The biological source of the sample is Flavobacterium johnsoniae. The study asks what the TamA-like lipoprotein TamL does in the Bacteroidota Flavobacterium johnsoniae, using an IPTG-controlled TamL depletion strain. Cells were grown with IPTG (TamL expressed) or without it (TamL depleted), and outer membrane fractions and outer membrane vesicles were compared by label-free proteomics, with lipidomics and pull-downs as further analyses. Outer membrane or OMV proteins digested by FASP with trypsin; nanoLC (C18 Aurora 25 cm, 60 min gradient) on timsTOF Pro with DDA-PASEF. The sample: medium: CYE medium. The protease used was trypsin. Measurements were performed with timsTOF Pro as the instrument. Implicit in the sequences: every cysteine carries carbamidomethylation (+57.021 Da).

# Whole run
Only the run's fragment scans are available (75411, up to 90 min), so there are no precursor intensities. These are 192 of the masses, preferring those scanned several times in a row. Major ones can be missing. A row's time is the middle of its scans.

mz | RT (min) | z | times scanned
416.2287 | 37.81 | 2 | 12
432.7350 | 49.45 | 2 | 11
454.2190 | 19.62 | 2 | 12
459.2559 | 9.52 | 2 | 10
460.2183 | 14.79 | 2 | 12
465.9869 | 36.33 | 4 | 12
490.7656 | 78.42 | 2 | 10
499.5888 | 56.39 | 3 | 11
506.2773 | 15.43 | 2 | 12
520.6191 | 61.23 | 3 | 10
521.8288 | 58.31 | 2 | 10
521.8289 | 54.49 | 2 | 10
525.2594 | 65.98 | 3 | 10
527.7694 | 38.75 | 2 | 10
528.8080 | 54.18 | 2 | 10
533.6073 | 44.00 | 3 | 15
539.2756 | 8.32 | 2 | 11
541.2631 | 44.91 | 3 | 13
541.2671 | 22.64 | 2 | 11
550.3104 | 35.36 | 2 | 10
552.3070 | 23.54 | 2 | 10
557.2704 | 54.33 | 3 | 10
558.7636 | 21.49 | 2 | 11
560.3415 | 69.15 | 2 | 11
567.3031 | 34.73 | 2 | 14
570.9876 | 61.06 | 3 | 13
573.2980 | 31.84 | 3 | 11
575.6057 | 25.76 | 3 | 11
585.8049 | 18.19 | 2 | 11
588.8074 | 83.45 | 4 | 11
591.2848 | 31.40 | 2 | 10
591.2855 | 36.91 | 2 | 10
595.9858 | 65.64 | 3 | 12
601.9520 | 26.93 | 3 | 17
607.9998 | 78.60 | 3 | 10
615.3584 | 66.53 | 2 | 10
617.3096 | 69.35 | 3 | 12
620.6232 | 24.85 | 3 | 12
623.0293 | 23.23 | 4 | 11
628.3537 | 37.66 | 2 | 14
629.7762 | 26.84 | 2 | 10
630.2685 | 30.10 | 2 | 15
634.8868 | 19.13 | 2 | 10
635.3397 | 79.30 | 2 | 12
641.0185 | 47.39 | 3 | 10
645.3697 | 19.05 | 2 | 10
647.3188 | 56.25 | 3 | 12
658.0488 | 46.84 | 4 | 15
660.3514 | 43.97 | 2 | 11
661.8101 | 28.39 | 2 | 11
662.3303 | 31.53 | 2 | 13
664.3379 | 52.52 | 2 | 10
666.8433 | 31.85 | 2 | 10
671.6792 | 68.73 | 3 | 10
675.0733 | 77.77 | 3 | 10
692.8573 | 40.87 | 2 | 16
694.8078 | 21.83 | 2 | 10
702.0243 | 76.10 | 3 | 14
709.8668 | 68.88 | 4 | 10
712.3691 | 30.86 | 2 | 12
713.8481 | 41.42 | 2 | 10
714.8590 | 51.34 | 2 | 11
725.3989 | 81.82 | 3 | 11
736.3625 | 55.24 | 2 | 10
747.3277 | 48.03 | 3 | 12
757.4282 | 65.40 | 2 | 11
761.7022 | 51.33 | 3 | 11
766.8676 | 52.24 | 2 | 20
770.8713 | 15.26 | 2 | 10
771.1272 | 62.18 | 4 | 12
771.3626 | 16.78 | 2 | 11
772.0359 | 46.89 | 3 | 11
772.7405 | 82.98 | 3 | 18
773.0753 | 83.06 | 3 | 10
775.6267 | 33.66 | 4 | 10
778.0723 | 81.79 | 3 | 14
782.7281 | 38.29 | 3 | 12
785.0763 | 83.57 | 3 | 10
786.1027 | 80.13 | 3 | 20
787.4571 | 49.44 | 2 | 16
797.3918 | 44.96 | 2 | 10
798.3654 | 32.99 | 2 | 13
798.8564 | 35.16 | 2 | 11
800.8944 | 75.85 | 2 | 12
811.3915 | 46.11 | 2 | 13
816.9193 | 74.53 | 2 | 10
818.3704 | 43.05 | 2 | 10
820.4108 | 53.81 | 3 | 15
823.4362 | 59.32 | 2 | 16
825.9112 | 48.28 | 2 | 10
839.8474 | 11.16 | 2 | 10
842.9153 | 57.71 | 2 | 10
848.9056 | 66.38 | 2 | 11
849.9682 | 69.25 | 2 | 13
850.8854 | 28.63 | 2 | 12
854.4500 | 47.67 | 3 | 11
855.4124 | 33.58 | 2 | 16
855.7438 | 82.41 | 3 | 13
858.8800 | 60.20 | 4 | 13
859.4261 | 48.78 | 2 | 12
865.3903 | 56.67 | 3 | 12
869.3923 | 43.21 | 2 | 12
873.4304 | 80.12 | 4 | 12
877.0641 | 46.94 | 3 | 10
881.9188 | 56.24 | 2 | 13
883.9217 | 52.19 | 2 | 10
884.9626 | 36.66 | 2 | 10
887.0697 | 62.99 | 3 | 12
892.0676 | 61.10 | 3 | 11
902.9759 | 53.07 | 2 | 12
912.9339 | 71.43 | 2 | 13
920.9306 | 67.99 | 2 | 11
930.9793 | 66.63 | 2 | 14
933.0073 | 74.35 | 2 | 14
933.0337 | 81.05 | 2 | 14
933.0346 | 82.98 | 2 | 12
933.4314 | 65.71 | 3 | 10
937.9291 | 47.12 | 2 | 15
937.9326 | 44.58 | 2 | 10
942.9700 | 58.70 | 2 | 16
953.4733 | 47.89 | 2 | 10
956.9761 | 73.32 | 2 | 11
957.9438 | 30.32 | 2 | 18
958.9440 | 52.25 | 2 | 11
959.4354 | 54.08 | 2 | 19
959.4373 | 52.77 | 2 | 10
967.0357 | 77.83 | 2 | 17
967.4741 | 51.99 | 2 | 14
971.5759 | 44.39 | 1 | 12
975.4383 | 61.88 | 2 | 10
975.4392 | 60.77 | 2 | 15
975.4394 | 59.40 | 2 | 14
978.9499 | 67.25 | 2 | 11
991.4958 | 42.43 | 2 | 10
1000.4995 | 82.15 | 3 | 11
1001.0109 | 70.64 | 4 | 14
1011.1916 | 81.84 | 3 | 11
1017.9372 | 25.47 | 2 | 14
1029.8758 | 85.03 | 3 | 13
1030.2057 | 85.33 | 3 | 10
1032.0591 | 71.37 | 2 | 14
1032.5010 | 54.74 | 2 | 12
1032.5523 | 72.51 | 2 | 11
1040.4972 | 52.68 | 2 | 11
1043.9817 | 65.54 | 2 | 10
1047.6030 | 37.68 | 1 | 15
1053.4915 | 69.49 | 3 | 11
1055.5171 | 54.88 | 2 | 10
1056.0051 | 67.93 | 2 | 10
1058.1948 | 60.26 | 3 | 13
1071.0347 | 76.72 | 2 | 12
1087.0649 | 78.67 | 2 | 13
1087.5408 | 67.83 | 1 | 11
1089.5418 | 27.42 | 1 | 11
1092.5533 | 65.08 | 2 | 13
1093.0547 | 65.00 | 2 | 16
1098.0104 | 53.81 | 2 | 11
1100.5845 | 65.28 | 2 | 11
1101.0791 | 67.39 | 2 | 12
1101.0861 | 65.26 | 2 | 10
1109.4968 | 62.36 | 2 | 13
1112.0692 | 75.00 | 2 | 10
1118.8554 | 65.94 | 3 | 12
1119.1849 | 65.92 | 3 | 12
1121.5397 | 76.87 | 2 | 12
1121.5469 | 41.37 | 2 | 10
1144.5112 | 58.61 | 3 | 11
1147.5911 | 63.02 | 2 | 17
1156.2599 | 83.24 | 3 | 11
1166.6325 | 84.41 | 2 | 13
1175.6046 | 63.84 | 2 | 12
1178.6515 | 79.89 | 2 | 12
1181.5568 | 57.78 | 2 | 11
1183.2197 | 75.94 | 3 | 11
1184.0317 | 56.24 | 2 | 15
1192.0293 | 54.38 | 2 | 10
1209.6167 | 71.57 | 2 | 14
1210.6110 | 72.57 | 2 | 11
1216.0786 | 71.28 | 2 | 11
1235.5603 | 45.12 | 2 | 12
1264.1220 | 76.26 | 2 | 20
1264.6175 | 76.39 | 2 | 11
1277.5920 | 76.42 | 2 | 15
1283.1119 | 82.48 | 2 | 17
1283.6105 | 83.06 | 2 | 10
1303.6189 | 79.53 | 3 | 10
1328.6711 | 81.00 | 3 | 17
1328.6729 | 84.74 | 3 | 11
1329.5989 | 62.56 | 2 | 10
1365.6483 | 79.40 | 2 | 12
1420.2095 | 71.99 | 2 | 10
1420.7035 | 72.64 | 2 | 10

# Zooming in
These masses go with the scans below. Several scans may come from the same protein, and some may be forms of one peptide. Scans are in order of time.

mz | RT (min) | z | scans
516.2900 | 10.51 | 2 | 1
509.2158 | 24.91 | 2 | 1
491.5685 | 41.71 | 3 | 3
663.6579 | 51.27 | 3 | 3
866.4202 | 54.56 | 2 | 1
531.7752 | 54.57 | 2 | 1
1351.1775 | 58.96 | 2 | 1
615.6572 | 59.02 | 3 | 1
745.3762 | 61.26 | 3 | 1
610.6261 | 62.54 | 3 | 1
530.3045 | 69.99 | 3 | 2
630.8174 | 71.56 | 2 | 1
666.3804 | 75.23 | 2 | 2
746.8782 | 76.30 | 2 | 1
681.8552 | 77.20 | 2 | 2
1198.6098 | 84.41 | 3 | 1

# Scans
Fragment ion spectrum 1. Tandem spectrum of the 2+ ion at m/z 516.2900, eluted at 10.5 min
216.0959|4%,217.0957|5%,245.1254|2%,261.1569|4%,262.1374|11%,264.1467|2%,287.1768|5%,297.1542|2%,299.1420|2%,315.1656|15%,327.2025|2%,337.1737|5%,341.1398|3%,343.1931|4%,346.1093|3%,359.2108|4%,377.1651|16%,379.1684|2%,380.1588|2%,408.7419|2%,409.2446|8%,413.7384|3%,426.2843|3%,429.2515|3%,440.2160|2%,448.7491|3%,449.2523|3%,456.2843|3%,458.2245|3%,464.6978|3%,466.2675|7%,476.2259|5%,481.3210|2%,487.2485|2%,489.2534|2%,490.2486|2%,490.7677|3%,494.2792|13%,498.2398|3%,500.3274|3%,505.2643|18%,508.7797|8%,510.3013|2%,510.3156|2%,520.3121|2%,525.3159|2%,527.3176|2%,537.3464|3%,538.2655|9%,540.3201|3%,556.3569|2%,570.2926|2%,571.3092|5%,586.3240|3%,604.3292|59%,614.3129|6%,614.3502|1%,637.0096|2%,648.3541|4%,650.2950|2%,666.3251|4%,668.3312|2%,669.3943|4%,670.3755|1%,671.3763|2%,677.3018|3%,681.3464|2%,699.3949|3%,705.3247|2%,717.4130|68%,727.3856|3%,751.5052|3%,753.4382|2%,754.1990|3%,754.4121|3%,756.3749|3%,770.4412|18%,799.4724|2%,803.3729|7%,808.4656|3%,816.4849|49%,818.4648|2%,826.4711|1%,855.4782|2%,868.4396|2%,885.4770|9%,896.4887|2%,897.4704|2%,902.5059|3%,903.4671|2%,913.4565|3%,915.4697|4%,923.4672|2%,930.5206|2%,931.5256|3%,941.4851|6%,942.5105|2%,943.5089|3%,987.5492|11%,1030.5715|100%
Hits:
1. TNVLVKDDK - almost certain
Identified fragments:
- y2, 262.1374
- y3, 377.1651
- y4, 505.2643
- y5, 604.3292
- y6, 717.4130
- y6(2+), 359.2108
- y7, 816.4849
- y7(2+), 408.7419
- y8, 930.5206
- b2, 216.0959
- b3, 315.1656
- b5, 527.3176
- b7, 770.4412
- b8, 885.4770
- y4-H2O, 487.2485
- y5-H2O, 586.3240
- y6-H2O, 699.3949
- b3-H2O, 297.1542
- b5-NH3, 510.3013
- b8-NH3, 868.4396
- a3, 287.1768
- internal NVL, 327.2025
- internal LVKD, 456.2843
- internal VKDD, 458.2245

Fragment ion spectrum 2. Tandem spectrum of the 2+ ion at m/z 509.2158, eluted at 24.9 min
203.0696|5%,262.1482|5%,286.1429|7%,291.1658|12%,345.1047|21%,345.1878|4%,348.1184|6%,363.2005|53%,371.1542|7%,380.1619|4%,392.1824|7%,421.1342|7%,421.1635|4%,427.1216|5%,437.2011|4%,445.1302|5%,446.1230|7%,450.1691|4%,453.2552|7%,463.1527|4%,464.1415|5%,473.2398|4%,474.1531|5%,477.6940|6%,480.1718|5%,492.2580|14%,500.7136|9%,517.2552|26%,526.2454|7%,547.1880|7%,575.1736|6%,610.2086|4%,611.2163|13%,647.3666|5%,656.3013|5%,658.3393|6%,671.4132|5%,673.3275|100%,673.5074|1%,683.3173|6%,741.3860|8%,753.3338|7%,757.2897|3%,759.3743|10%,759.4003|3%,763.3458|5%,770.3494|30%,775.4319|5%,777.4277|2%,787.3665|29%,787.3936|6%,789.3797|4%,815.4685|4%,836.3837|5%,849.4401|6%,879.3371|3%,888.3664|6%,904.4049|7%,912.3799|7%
Hits:
1. DDNYFTSR - almost certain
Identified fragments:
- y2, 262.1482
- y3, 363.2005
- y5, 673.3275
- y6, 787.3665
- b3, 345.1047
- y3-H2O, 345.1878
- y4-H2O, 492.2580
- y5-NH3, 656.3013
- y6-NH3, 770.3494
- a2, 203.0696
- precursor-NH3(2+), 500.7136

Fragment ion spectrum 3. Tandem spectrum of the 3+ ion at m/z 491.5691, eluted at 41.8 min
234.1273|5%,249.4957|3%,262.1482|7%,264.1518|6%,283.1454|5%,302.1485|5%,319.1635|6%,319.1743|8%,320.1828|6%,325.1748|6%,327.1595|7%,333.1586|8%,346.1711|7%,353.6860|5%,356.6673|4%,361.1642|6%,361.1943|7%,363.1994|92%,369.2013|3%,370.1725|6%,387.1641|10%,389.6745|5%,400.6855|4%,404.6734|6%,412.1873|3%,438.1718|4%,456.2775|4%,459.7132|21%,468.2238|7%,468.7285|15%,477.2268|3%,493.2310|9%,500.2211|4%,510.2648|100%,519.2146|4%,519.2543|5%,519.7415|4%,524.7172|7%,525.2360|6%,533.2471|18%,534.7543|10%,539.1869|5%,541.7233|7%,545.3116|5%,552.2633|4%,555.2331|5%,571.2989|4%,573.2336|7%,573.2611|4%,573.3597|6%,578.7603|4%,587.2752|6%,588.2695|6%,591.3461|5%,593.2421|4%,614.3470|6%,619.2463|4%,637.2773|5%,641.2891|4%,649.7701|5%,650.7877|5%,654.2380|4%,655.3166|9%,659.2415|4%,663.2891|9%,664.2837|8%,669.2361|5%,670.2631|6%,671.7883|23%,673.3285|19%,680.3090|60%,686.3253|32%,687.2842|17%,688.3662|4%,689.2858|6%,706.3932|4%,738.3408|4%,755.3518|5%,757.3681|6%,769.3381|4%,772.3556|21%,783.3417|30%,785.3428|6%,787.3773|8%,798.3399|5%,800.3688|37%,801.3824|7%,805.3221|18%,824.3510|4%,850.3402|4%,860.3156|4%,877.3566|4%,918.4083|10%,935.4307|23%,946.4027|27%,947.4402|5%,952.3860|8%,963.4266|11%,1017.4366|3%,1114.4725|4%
Relative to scan 2, the neutral mass is about 455.27 Da heavier. Recurring here: scan 2's y2, y3, y5 and y6. Shifted by that mass: that scan's b3 to 800.3688 (b6 here).
Hits:
1. IWRDDNYFTSR - almost certain
Identified fragments:
- y2, 262.1482
- y3, 363.1994
- y4, 510.2648
- y5, 673.3285
- y6, 787.3773
- y8, 1017.4366
- y9(2+), 587.2752
- y10(2+), 680.3090
- b3, 456.2775
- b4, 571.2989
- b5, 686.3253
- b6, 800.3688
- b6(2+), 400.6855
- b7, 963.4266
- y3-NH3, 346.1711
- y4-NH3, 493.2310
- y5-H2O, 655.3166
- y8-H2O(2+), 500.2211
- y9-NH3(2+), 578.7603
- y10-NH3(2+), 671.7883
- b6-NH3, 783.3417
- b7-NH3, 946.4027
- b10-NH3(2+), 641.2891
- a7, 935.4307
- internal RDD, 387.1641
- internal YFT, 412.1873

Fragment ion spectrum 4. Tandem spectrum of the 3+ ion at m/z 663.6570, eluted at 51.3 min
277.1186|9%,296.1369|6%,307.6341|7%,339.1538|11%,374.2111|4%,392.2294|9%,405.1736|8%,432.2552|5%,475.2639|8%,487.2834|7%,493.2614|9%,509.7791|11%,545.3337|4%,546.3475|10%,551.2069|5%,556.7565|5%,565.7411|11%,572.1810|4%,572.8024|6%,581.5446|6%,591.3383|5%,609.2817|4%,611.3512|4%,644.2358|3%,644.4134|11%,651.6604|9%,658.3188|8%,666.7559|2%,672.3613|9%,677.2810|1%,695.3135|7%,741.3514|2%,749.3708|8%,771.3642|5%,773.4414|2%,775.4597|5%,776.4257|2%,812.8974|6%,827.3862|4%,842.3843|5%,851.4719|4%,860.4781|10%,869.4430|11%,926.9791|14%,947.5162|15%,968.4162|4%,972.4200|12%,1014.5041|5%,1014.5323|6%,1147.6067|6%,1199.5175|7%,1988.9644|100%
Hits:
1. HNLQDSFEASSEVLREK - almost certain
Identified fragments:
- y3, 432.2552
- y4, 545.3337
- y5, 644.4134
- y6, 773.4414
- y7, 860.4781
- y8, 947.5162
- y9(2+), 509.7791
- y10, 1147.6067
- y14(2+), 812.8974
- y15(2+), 869.4430
- b4, 493.2614
- b6, 695.3135
- b7, 842.3843
- b6-H2O(2+), 339.1538
- b11-NH3, 1199.5175
- precursor, 1988.9644

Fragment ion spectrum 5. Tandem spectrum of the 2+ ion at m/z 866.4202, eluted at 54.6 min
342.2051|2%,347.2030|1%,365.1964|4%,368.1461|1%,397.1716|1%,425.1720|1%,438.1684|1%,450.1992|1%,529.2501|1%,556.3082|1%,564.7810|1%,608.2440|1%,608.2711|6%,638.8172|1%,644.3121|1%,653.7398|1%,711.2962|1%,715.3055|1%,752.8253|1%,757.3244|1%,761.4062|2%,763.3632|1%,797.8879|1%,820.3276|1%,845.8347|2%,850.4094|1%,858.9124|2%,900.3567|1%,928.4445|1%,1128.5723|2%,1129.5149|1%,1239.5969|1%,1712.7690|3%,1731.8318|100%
Hits:
1. HNLQDSFEASSEVLR - highly likely
Identified fragments:
- y7, 761.4062
- y11, 1239.5969
- y14(2+), 797.8879
- b3, 365.1964
- b5, 608.2711
- precursor, 1731.8318

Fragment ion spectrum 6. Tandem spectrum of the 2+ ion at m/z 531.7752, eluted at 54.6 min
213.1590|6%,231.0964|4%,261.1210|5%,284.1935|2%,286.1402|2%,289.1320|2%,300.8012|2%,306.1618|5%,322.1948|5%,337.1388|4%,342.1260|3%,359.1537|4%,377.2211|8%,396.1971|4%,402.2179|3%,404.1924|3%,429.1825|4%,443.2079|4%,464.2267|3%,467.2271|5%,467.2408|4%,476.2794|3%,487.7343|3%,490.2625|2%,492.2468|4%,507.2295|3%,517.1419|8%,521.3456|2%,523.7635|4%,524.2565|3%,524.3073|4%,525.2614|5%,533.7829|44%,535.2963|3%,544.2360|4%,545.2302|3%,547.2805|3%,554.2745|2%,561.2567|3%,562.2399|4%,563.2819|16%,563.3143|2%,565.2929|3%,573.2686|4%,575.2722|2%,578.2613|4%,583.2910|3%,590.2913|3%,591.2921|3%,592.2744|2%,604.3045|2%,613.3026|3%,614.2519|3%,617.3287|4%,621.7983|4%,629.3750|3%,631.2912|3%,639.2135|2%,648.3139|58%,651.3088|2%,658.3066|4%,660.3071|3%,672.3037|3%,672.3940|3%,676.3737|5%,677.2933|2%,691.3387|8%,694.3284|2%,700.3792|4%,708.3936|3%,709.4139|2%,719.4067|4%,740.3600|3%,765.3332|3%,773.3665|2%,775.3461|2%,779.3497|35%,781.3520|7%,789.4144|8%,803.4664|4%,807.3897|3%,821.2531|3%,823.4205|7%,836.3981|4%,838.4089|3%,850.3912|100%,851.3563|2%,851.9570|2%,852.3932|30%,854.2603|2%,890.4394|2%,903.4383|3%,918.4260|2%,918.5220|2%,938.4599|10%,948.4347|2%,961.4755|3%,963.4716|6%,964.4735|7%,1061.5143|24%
Hits:
1. VIAMDNIMR - almost certain
Identified fragments:
- y2, 306.1618
- y5, 648.3139
- y6, 779.3497
- y7, 850.3912
- y8, 963.4716
- b2, 213.1590
- b3, 284.1935
- y2-NH3, 289.1320
- y3-NH3, 402.2179
- y5-NH3, 631.2912
- b7-NH3, 740.3600

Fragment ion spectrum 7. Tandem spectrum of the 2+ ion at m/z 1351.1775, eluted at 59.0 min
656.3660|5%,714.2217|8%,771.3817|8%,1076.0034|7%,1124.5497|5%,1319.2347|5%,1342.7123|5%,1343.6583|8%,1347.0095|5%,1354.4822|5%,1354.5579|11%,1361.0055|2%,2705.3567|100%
Hits:
1. IKEGIDDAKHNLQDSFEASSEVLR - about even
Identified fragments:
- y10, 1124.5497
- b6, 656.3660
- b7, 771.3817

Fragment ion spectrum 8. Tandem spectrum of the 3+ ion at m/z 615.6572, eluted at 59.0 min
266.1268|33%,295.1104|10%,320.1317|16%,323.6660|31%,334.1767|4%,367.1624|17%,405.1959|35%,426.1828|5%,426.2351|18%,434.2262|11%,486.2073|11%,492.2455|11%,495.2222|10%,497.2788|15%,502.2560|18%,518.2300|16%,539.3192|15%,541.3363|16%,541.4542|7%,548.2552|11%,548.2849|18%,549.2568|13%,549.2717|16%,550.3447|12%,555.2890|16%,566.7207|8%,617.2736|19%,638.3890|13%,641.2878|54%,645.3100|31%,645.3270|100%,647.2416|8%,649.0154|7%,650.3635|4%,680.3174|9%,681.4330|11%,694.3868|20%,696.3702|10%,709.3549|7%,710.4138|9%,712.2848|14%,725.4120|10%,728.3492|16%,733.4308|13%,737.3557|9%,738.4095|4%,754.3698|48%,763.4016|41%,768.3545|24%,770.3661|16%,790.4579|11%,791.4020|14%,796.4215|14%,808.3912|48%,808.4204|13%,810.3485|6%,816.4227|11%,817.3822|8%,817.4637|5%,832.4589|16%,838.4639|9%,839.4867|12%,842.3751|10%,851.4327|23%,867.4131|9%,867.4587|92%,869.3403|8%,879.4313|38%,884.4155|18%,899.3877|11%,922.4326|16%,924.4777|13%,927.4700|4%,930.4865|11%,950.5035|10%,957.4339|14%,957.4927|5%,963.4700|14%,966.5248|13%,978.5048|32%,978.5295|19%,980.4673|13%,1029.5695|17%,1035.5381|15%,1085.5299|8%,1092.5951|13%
Hits:
1. AEQPTNLLVAYPNSTAR - highly likely
Identified fragments:
- y5, 548.2849
- y6, 645.3270
- y7, 808.3912
- y8, 879.4313
- y9, 978.5048
- b6, 641.2878
- b7, 754.3698
- b8, 867.4587
- b9, 966.5248
- y5-NH3(2+), 266.1268
- b7-NH3, 737.3557
- internal VAY, 334.1767
- internal PTNL, 426.2351
- internal PTNLL, 539.3192
- internal PTNLLV, 638.3890

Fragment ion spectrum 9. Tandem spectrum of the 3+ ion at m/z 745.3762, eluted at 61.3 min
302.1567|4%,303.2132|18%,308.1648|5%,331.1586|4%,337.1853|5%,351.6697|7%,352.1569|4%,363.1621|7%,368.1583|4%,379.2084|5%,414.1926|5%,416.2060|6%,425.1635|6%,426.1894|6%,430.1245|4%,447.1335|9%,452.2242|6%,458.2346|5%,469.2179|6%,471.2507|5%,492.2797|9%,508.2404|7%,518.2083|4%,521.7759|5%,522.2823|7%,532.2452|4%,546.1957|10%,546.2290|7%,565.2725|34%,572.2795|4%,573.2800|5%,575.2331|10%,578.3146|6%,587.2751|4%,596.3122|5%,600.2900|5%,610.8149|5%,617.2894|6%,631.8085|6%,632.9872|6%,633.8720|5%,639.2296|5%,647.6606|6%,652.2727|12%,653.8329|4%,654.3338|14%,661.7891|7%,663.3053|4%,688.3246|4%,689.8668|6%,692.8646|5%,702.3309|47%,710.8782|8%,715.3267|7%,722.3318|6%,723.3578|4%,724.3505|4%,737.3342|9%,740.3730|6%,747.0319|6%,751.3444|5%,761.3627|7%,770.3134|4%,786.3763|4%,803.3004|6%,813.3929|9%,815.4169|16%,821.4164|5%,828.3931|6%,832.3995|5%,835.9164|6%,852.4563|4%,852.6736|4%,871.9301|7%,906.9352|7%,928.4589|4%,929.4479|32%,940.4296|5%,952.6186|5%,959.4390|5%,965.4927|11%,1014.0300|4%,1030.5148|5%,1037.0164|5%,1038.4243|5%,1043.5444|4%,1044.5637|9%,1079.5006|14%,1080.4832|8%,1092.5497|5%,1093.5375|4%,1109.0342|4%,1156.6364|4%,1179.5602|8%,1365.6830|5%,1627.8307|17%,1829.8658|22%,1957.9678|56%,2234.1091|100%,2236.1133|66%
Hits:
1. YLKSDEDVEILNIHGEGFR - almost certain
Identified fragments:
- y3, 379.2084
- y5, 565.2725
- y6, 702.3309
- y6(2+), 351.6697
- y7, 815.4169
- y8, 929.4479
- y9(2+), 521.7759
- y10(2+), 578.3146
- y14, 1627.8307
- y15(2+), 871.9301
- y16, 1829.8658
- y17, 1957.9678
- b4, 492.2797
- b7(2+), 426.1894
- b9, 1079.5006
- b16(2+), 928.4589
- b18(2+), 1030.5148
- y16-NH3(2+), 906.9352
- precursor, 2234.1091
- internal KSD, 331.1586
- internal SDED, 447.1335

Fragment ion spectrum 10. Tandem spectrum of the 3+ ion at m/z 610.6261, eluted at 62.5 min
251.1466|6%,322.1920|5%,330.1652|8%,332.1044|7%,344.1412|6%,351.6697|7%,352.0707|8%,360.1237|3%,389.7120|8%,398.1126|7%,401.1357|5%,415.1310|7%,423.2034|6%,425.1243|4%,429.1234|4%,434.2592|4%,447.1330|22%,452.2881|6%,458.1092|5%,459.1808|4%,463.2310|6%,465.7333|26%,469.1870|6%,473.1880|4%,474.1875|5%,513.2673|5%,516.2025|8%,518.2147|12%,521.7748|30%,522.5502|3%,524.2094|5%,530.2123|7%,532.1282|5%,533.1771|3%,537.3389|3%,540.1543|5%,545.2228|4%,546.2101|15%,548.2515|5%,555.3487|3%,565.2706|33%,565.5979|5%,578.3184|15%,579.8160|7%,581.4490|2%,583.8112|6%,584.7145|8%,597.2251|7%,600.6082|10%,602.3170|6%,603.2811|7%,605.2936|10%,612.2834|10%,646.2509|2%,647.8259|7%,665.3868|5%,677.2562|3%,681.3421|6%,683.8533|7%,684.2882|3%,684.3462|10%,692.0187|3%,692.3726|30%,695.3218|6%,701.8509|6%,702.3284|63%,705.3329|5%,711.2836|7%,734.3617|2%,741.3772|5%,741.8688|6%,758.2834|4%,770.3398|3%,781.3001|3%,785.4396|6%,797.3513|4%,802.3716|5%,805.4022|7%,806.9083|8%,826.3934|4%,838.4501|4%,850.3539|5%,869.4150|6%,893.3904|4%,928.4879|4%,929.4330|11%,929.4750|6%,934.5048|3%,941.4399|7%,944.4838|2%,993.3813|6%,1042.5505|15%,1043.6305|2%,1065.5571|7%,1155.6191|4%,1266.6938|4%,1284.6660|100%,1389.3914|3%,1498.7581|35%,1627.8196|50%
Relative to scan 9, this peptide measures about 404.25 Da lighter. The peaks in common include scan 9's y5, y6, y6(2+), y9(2+), y10(2+) and y14.
Hits:
1. SDEDVEILNIHGEGFR - almost certain
Identified fragments:
- y2, 322.1920
- y5, 565.2706
- y6, 702.3284
- y6(2+), 351.6697
- y8, 929.4750
- y9, 1042.5505
- y9(2+), 521.7748
- y10, 1155.6191
- y10(2+), 578.3184
- y11, 1284.6660
- y12(2+), 692.3726
- y13, 1498.7581
- y14, 1627.8196
- b3, 332.1044
- b4, 447.1330
- b5, 546.2101
- y5-NH3, 548.2515
- y9-NH3(2+), 513.2673
- y12-NH3(2+), 683.8533
- y13-NH3(2+), 741.3772
- y14-H2O(2+), 805.4022
- b4-H2O, 429.1234
- internal EDVE, 473.1880

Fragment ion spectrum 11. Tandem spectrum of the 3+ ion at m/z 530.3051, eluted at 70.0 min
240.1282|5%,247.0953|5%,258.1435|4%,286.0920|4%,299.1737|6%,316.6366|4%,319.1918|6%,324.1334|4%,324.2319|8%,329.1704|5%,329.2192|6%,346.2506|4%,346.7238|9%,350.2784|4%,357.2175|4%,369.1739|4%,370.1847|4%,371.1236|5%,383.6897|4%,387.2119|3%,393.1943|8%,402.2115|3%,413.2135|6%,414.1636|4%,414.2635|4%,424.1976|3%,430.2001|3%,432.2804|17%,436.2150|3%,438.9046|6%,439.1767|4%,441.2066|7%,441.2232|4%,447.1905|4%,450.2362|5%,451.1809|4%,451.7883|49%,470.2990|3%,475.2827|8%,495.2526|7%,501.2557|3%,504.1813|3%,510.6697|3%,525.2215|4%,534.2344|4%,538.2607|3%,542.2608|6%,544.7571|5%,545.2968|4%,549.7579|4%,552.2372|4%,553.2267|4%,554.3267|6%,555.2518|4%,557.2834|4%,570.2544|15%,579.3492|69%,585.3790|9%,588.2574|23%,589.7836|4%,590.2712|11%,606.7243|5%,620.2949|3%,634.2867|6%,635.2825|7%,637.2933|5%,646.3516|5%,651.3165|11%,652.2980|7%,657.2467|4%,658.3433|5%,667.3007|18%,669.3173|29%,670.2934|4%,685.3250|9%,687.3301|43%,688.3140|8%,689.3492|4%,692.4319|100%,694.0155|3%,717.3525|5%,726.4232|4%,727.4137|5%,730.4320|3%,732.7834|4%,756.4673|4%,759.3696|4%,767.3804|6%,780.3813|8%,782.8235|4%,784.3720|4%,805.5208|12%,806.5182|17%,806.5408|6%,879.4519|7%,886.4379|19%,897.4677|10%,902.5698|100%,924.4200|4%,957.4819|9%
Hits:
1. EKNSEVPIIFLTAK - almost certain
Identified fragments:
- y3, 319.1918
- y4, 432.2804
- y5, 579.3492
- y6, 692.4319
- y6(2+), 346.7238
- y7, 805.5208
- y8, 902.5698
- y8(2+), 451.7883
- y13(2+), 730.4320
- b2, 258.1435
- b5, 588.2574
- b6, 687.3301
- b7, 784.3720
- b8, 897.4677
- y4-H2O, 414.2635
- b4-H2O, 441.2066
- b5-H2O, 570.2544
- b6-H2O, 669.3173
- b6-NH3, 670.2934
- b7-H2O(2+), 383.6897
- b8-H2O, 879.4519

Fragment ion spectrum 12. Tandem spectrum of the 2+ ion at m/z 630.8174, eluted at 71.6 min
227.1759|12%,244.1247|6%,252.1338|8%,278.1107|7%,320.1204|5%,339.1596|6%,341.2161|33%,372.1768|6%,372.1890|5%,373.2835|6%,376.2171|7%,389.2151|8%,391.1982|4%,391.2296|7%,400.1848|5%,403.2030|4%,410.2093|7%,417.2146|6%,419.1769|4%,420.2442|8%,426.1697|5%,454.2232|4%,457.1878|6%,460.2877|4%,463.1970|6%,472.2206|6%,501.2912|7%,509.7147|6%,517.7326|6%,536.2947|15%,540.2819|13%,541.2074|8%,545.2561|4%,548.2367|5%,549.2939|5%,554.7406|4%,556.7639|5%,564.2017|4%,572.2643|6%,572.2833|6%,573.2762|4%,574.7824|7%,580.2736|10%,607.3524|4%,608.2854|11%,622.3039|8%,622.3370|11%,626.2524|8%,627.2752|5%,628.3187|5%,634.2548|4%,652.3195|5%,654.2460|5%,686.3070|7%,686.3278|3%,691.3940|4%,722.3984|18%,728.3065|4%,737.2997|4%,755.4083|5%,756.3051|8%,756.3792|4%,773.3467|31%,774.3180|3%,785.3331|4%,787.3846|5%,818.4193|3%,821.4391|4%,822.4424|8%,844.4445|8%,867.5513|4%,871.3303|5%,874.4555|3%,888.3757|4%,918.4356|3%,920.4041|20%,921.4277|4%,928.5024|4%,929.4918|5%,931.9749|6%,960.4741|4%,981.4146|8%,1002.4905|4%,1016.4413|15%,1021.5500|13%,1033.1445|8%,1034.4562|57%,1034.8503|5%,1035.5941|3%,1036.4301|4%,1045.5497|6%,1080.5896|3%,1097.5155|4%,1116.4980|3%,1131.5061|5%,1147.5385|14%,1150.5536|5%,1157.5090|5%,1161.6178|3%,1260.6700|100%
Hits:
1. ILNFSNYFDK - almost certain
Identified fragments:
- y4, 572.2643
- y5, 686.3070
- y6, 773.3467
- y7, 920.4041
- y8, 1034.4562
- y8(2+), 517.7326
- y9, 1147.5385
- b2, 227.1759
- b3, 341.2161
- y2-H2O, 244.1247
- y3-H2O, 391.1982
- y6-NH3, 756.3051
- y8-H2O, 1016.4413
- b9-NH3, 1097.5155
- precursor-NH3(2+), 622.3039

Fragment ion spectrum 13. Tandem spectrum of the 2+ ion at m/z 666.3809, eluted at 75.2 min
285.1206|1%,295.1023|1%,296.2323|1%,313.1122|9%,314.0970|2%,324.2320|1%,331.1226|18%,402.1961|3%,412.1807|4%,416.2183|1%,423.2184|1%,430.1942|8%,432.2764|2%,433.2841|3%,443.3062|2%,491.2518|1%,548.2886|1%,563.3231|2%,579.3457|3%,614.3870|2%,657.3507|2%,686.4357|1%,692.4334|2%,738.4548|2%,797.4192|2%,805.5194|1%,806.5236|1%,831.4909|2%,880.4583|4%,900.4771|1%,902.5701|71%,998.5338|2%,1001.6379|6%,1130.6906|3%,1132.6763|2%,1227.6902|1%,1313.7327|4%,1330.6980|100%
Against scan 11, this peptide measures about 257.15 Da lighter. The peaks in common include scan 11's y4, y5, y6, y7 and y8. Moved by the same mass: scan 11's b6 to 430.1942 (b4 here).
Hits:
1. NSEVPIIFLTAK - almost certain
Identified fragments:
- y4, 432.2764
- y5, 579.3457
- y6, 692.4334
- y7, 805.5194
- y8, 902.5701
- y9, 1001.6379
- y10, 1130.6906
- b3, 331.1226
- b4, 430.1942
- b8, 900.4771
- b3-H2O, 313.1122
- b3-NH3, 314.0970
- b4-H2O, 412.1807
- a4, 402.1961

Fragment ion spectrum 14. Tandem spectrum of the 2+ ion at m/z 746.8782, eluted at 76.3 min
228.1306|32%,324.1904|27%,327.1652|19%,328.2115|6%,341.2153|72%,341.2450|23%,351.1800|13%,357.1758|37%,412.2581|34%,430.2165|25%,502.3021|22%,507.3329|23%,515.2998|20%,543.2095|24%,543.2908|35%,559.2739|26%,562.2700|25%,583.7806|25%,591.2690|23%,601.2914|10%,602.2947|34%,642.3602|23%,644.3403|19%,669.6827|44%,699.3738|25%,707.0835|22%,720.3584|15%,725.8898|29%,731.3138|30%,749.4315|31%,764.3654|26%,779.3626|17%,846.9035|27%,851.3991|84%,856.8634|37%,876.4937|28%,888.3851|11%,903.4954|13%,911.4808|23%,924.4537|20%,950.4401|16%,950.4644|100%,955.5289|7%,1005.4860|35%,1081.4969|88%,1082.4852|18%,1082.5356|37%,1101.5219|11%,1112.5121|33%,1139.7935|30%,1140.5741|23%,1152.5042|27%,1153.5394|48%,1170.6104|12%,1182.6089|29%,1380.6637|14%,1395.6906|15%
Hits:
1. INIAMVSYYFGSK - almost certain
Identified fragments:
- y5, 601.2914
- y6, 764.3654
- y7, 851.3991
- y8, 950.4644
- y9, 1081.4969
- b2, 228.1306
- b3, 341.2153
- b4, 412.2581
- b5, 543.2908
- b6, 642.3602
- b3-NH3, 324.1904
- a5, 515.2998

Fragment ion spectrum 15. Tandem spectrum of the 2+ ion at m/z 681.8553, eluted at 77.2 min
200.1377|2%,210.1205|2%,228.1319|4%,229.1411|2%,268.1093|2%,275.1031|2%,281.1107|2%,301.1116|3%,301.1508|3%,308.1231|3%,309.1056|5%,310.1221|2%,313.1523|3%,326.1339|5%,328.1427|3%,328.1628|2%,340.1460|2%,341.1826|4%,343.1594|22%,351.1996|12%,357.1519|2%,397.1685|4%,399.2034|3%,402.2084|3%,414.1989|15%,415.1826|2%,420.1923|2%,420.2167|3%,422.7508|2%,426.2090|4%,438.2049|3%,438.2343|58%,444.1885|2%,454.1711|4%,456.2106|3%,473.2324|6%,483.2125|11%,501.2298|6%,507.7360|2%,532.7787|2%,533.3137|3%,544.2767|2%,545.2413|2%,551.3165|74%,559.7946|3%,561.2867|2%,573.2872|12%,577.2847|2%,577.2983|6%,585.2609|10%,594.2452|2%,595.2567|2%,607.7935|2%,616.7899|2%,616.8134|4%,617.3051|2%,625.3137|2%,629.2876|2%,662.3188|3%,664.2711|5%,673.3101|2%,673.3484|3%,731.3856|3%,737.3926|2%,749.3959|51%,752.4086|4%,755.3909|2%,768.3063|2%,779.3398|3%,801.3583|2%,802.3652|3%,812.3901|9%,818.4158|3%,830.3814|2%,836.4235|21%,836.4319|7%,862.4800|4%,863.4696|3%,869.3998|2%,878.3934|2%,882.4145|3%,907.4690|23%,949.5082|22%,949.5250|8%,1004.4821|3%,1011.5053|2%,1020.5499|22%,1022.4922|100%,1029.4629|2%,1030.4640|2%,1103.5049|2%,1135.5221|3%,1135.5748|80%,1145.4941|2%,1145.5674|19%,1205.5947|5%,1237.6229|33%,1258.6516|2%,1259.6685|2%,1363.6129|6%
Hits: no confident match

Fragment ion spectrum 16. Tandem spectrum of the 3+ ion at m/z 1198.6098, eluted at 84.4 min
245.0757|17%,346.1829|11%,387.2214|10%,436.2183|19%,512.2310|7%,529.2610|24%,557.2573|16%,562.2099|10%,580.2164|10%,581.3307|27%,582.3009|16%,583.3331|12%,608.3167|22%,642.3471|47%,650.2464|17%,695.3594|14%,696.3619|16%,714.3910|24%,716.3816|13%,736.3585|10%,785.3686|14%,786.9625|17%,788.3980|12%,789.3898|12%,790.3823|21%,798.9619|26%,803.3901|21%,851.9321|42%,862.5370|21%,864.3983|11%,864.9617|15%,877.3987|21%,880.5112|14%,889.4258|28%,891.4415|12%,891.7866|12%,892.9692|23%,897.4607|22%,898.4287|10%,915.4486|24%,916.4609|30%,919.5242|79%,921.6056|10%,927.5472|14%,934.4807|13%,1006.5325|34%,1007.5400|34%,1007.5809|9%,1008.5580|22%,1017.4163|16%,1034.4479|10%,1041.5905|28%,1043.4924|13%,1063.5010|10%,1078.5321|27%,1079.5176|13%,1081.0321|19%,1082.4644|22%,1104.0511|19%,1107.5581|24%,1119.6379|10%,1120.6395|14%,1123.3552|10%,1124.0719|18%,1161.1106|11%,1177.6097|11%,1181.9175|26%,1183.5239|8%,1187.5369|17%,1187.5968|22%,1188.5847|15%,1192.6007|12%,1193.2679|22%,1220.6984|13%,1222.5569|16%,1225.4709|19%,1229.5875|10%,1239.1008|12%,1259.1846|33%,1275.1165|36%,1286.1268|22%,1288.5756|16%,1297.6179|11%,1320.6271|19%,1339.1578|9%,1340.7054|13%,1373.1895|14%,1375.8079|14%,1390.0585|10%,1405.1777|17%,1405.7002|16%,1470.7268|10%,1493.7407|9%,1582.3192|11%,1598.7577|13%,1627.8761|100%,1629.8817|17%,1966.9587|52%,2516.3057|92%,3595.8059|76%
Hits:
1. ITEANIAAMYPVIADEYTPFYTLSPLQASYIK - highly likely
Identified fragments:
- y5, 581.3307
- y8, 919.5242
- y10, 1119.6379
- y11, 1220.6984
- y14, 1627.8761
- y15(2+), 864.9617
- y19(2+), 1104.0511
- y22, 2516.3057
- y24(2+), 1405.7002
- b5, 529.2610
- b6, 642.3471
- b9, 915.4486
- b10, 1078.5321
- b18, 1966.9587
- b5-NH3, 512.2310
- b7-H2O, 695.3594
- b7-NH3, 696.3619
- b9-H2O, 897.4607
- b9-NH3, 898.4287
- precursor-H2O(3+), 1192.6007

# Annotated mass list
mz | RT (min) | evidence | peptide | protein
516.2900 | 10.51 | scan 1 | TNVLVKDDK | RagB/SusD domain protein (A5FFU9)
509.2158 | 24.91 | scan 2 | DDNYFTSR | DNA-binding response regulator, OmpR family, contains REC and winged-helix (WHTH) domain (A0A1M5MBT7)
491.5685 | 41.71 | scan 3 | IWRDDNYFTSR | DNA-binding response regulator, OmpR family, contains REC and winged-helix (WHTH) domain (A0A1M5MBT7)
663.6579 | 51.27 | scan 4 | HNLQDSFEASSEVLREK | Gas vesicle protein (A5FL77)
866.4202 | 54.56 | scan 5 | HNLQDSFEASSEVLR | Gas vesicle protein (A5FL77)
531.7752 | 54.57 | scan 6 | VIAMDNIMR | Probable membrane transporter protein (A0A1M5MQH4)
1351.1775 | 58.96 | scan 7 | IKEGIDDAKHNLQDSFEASSEVLR (uncertain) | Gas vesicle protein (A5FL77), if the peptide is right
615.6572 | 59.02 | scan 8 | AEQPTNLLVAYPNSTAR | RagB/SusD domain protein (A5FFU9)
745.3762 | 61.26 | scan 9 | YLKSDEDVEILNIHGEGFR | DNA-binding response regulator, OmpR family, contains REC and winged-helix (WHTH) domain (A0A1M5MBT7)
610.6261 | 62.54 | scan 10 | SDEDVEILNIHGEGFR | DNA-binding response regulator, OmpR family, contains REC and winged-helix (WHTH) domain (A0A1M5MBT7)
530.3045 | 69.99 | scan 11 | EKNSEVPIIFLTAK | DNA-binding response regulator, OmpR family, contains REC and winged-helix (WHTH) domain (A0A1M5MBT7)
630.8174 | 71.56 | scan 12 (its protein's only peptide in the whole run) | ILNFSNYFDK | Uncharacterized protein (A5FIZ4) (rests on one peptide)
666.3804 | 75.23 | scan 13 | NSEVPIIFLTAK | DNA-binding response regulator, OmpR family, contains REC and winged-helix (WHTH) domain (A0A1M5MBT7)
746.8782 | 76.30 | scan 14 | INIAMVSYYFGSK | Transcriptional regulator, TetR family (A0A1M5JD15)
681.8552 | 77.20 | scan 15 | unlabelled | -
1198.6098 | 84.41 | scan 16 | ITEANIAAMYPVIADEYTPFYTLSPLQASYIK | RagB/SusD domain protein (A5FFU9)

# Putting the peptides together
- Scans 1, 8 and 16: 3 peptides of RagB/SusD domain protein (Fjoh_2893, A5FFU9). These scans cover residues 264-280, 393-424 and 464-472 of its 492 residues.
- Scans 2, 3, 9, 10, 11 and 13: 6 peptides of DNA-binding response regulator, OmpR family, contains REC and winged-helix (WHTH) domain (SAMN05444388_104116, A0A1M5MBT7). These scans cover residues 73-86, 189-199 and 211-229 of its 238 residues.
- Scans 4 and 5: 2 peptides of Gas vesicle protein (Fjoh_1010, A5FL77). These scans cover residues 46-62 of its 108 residues. Scan 7 may belong here too.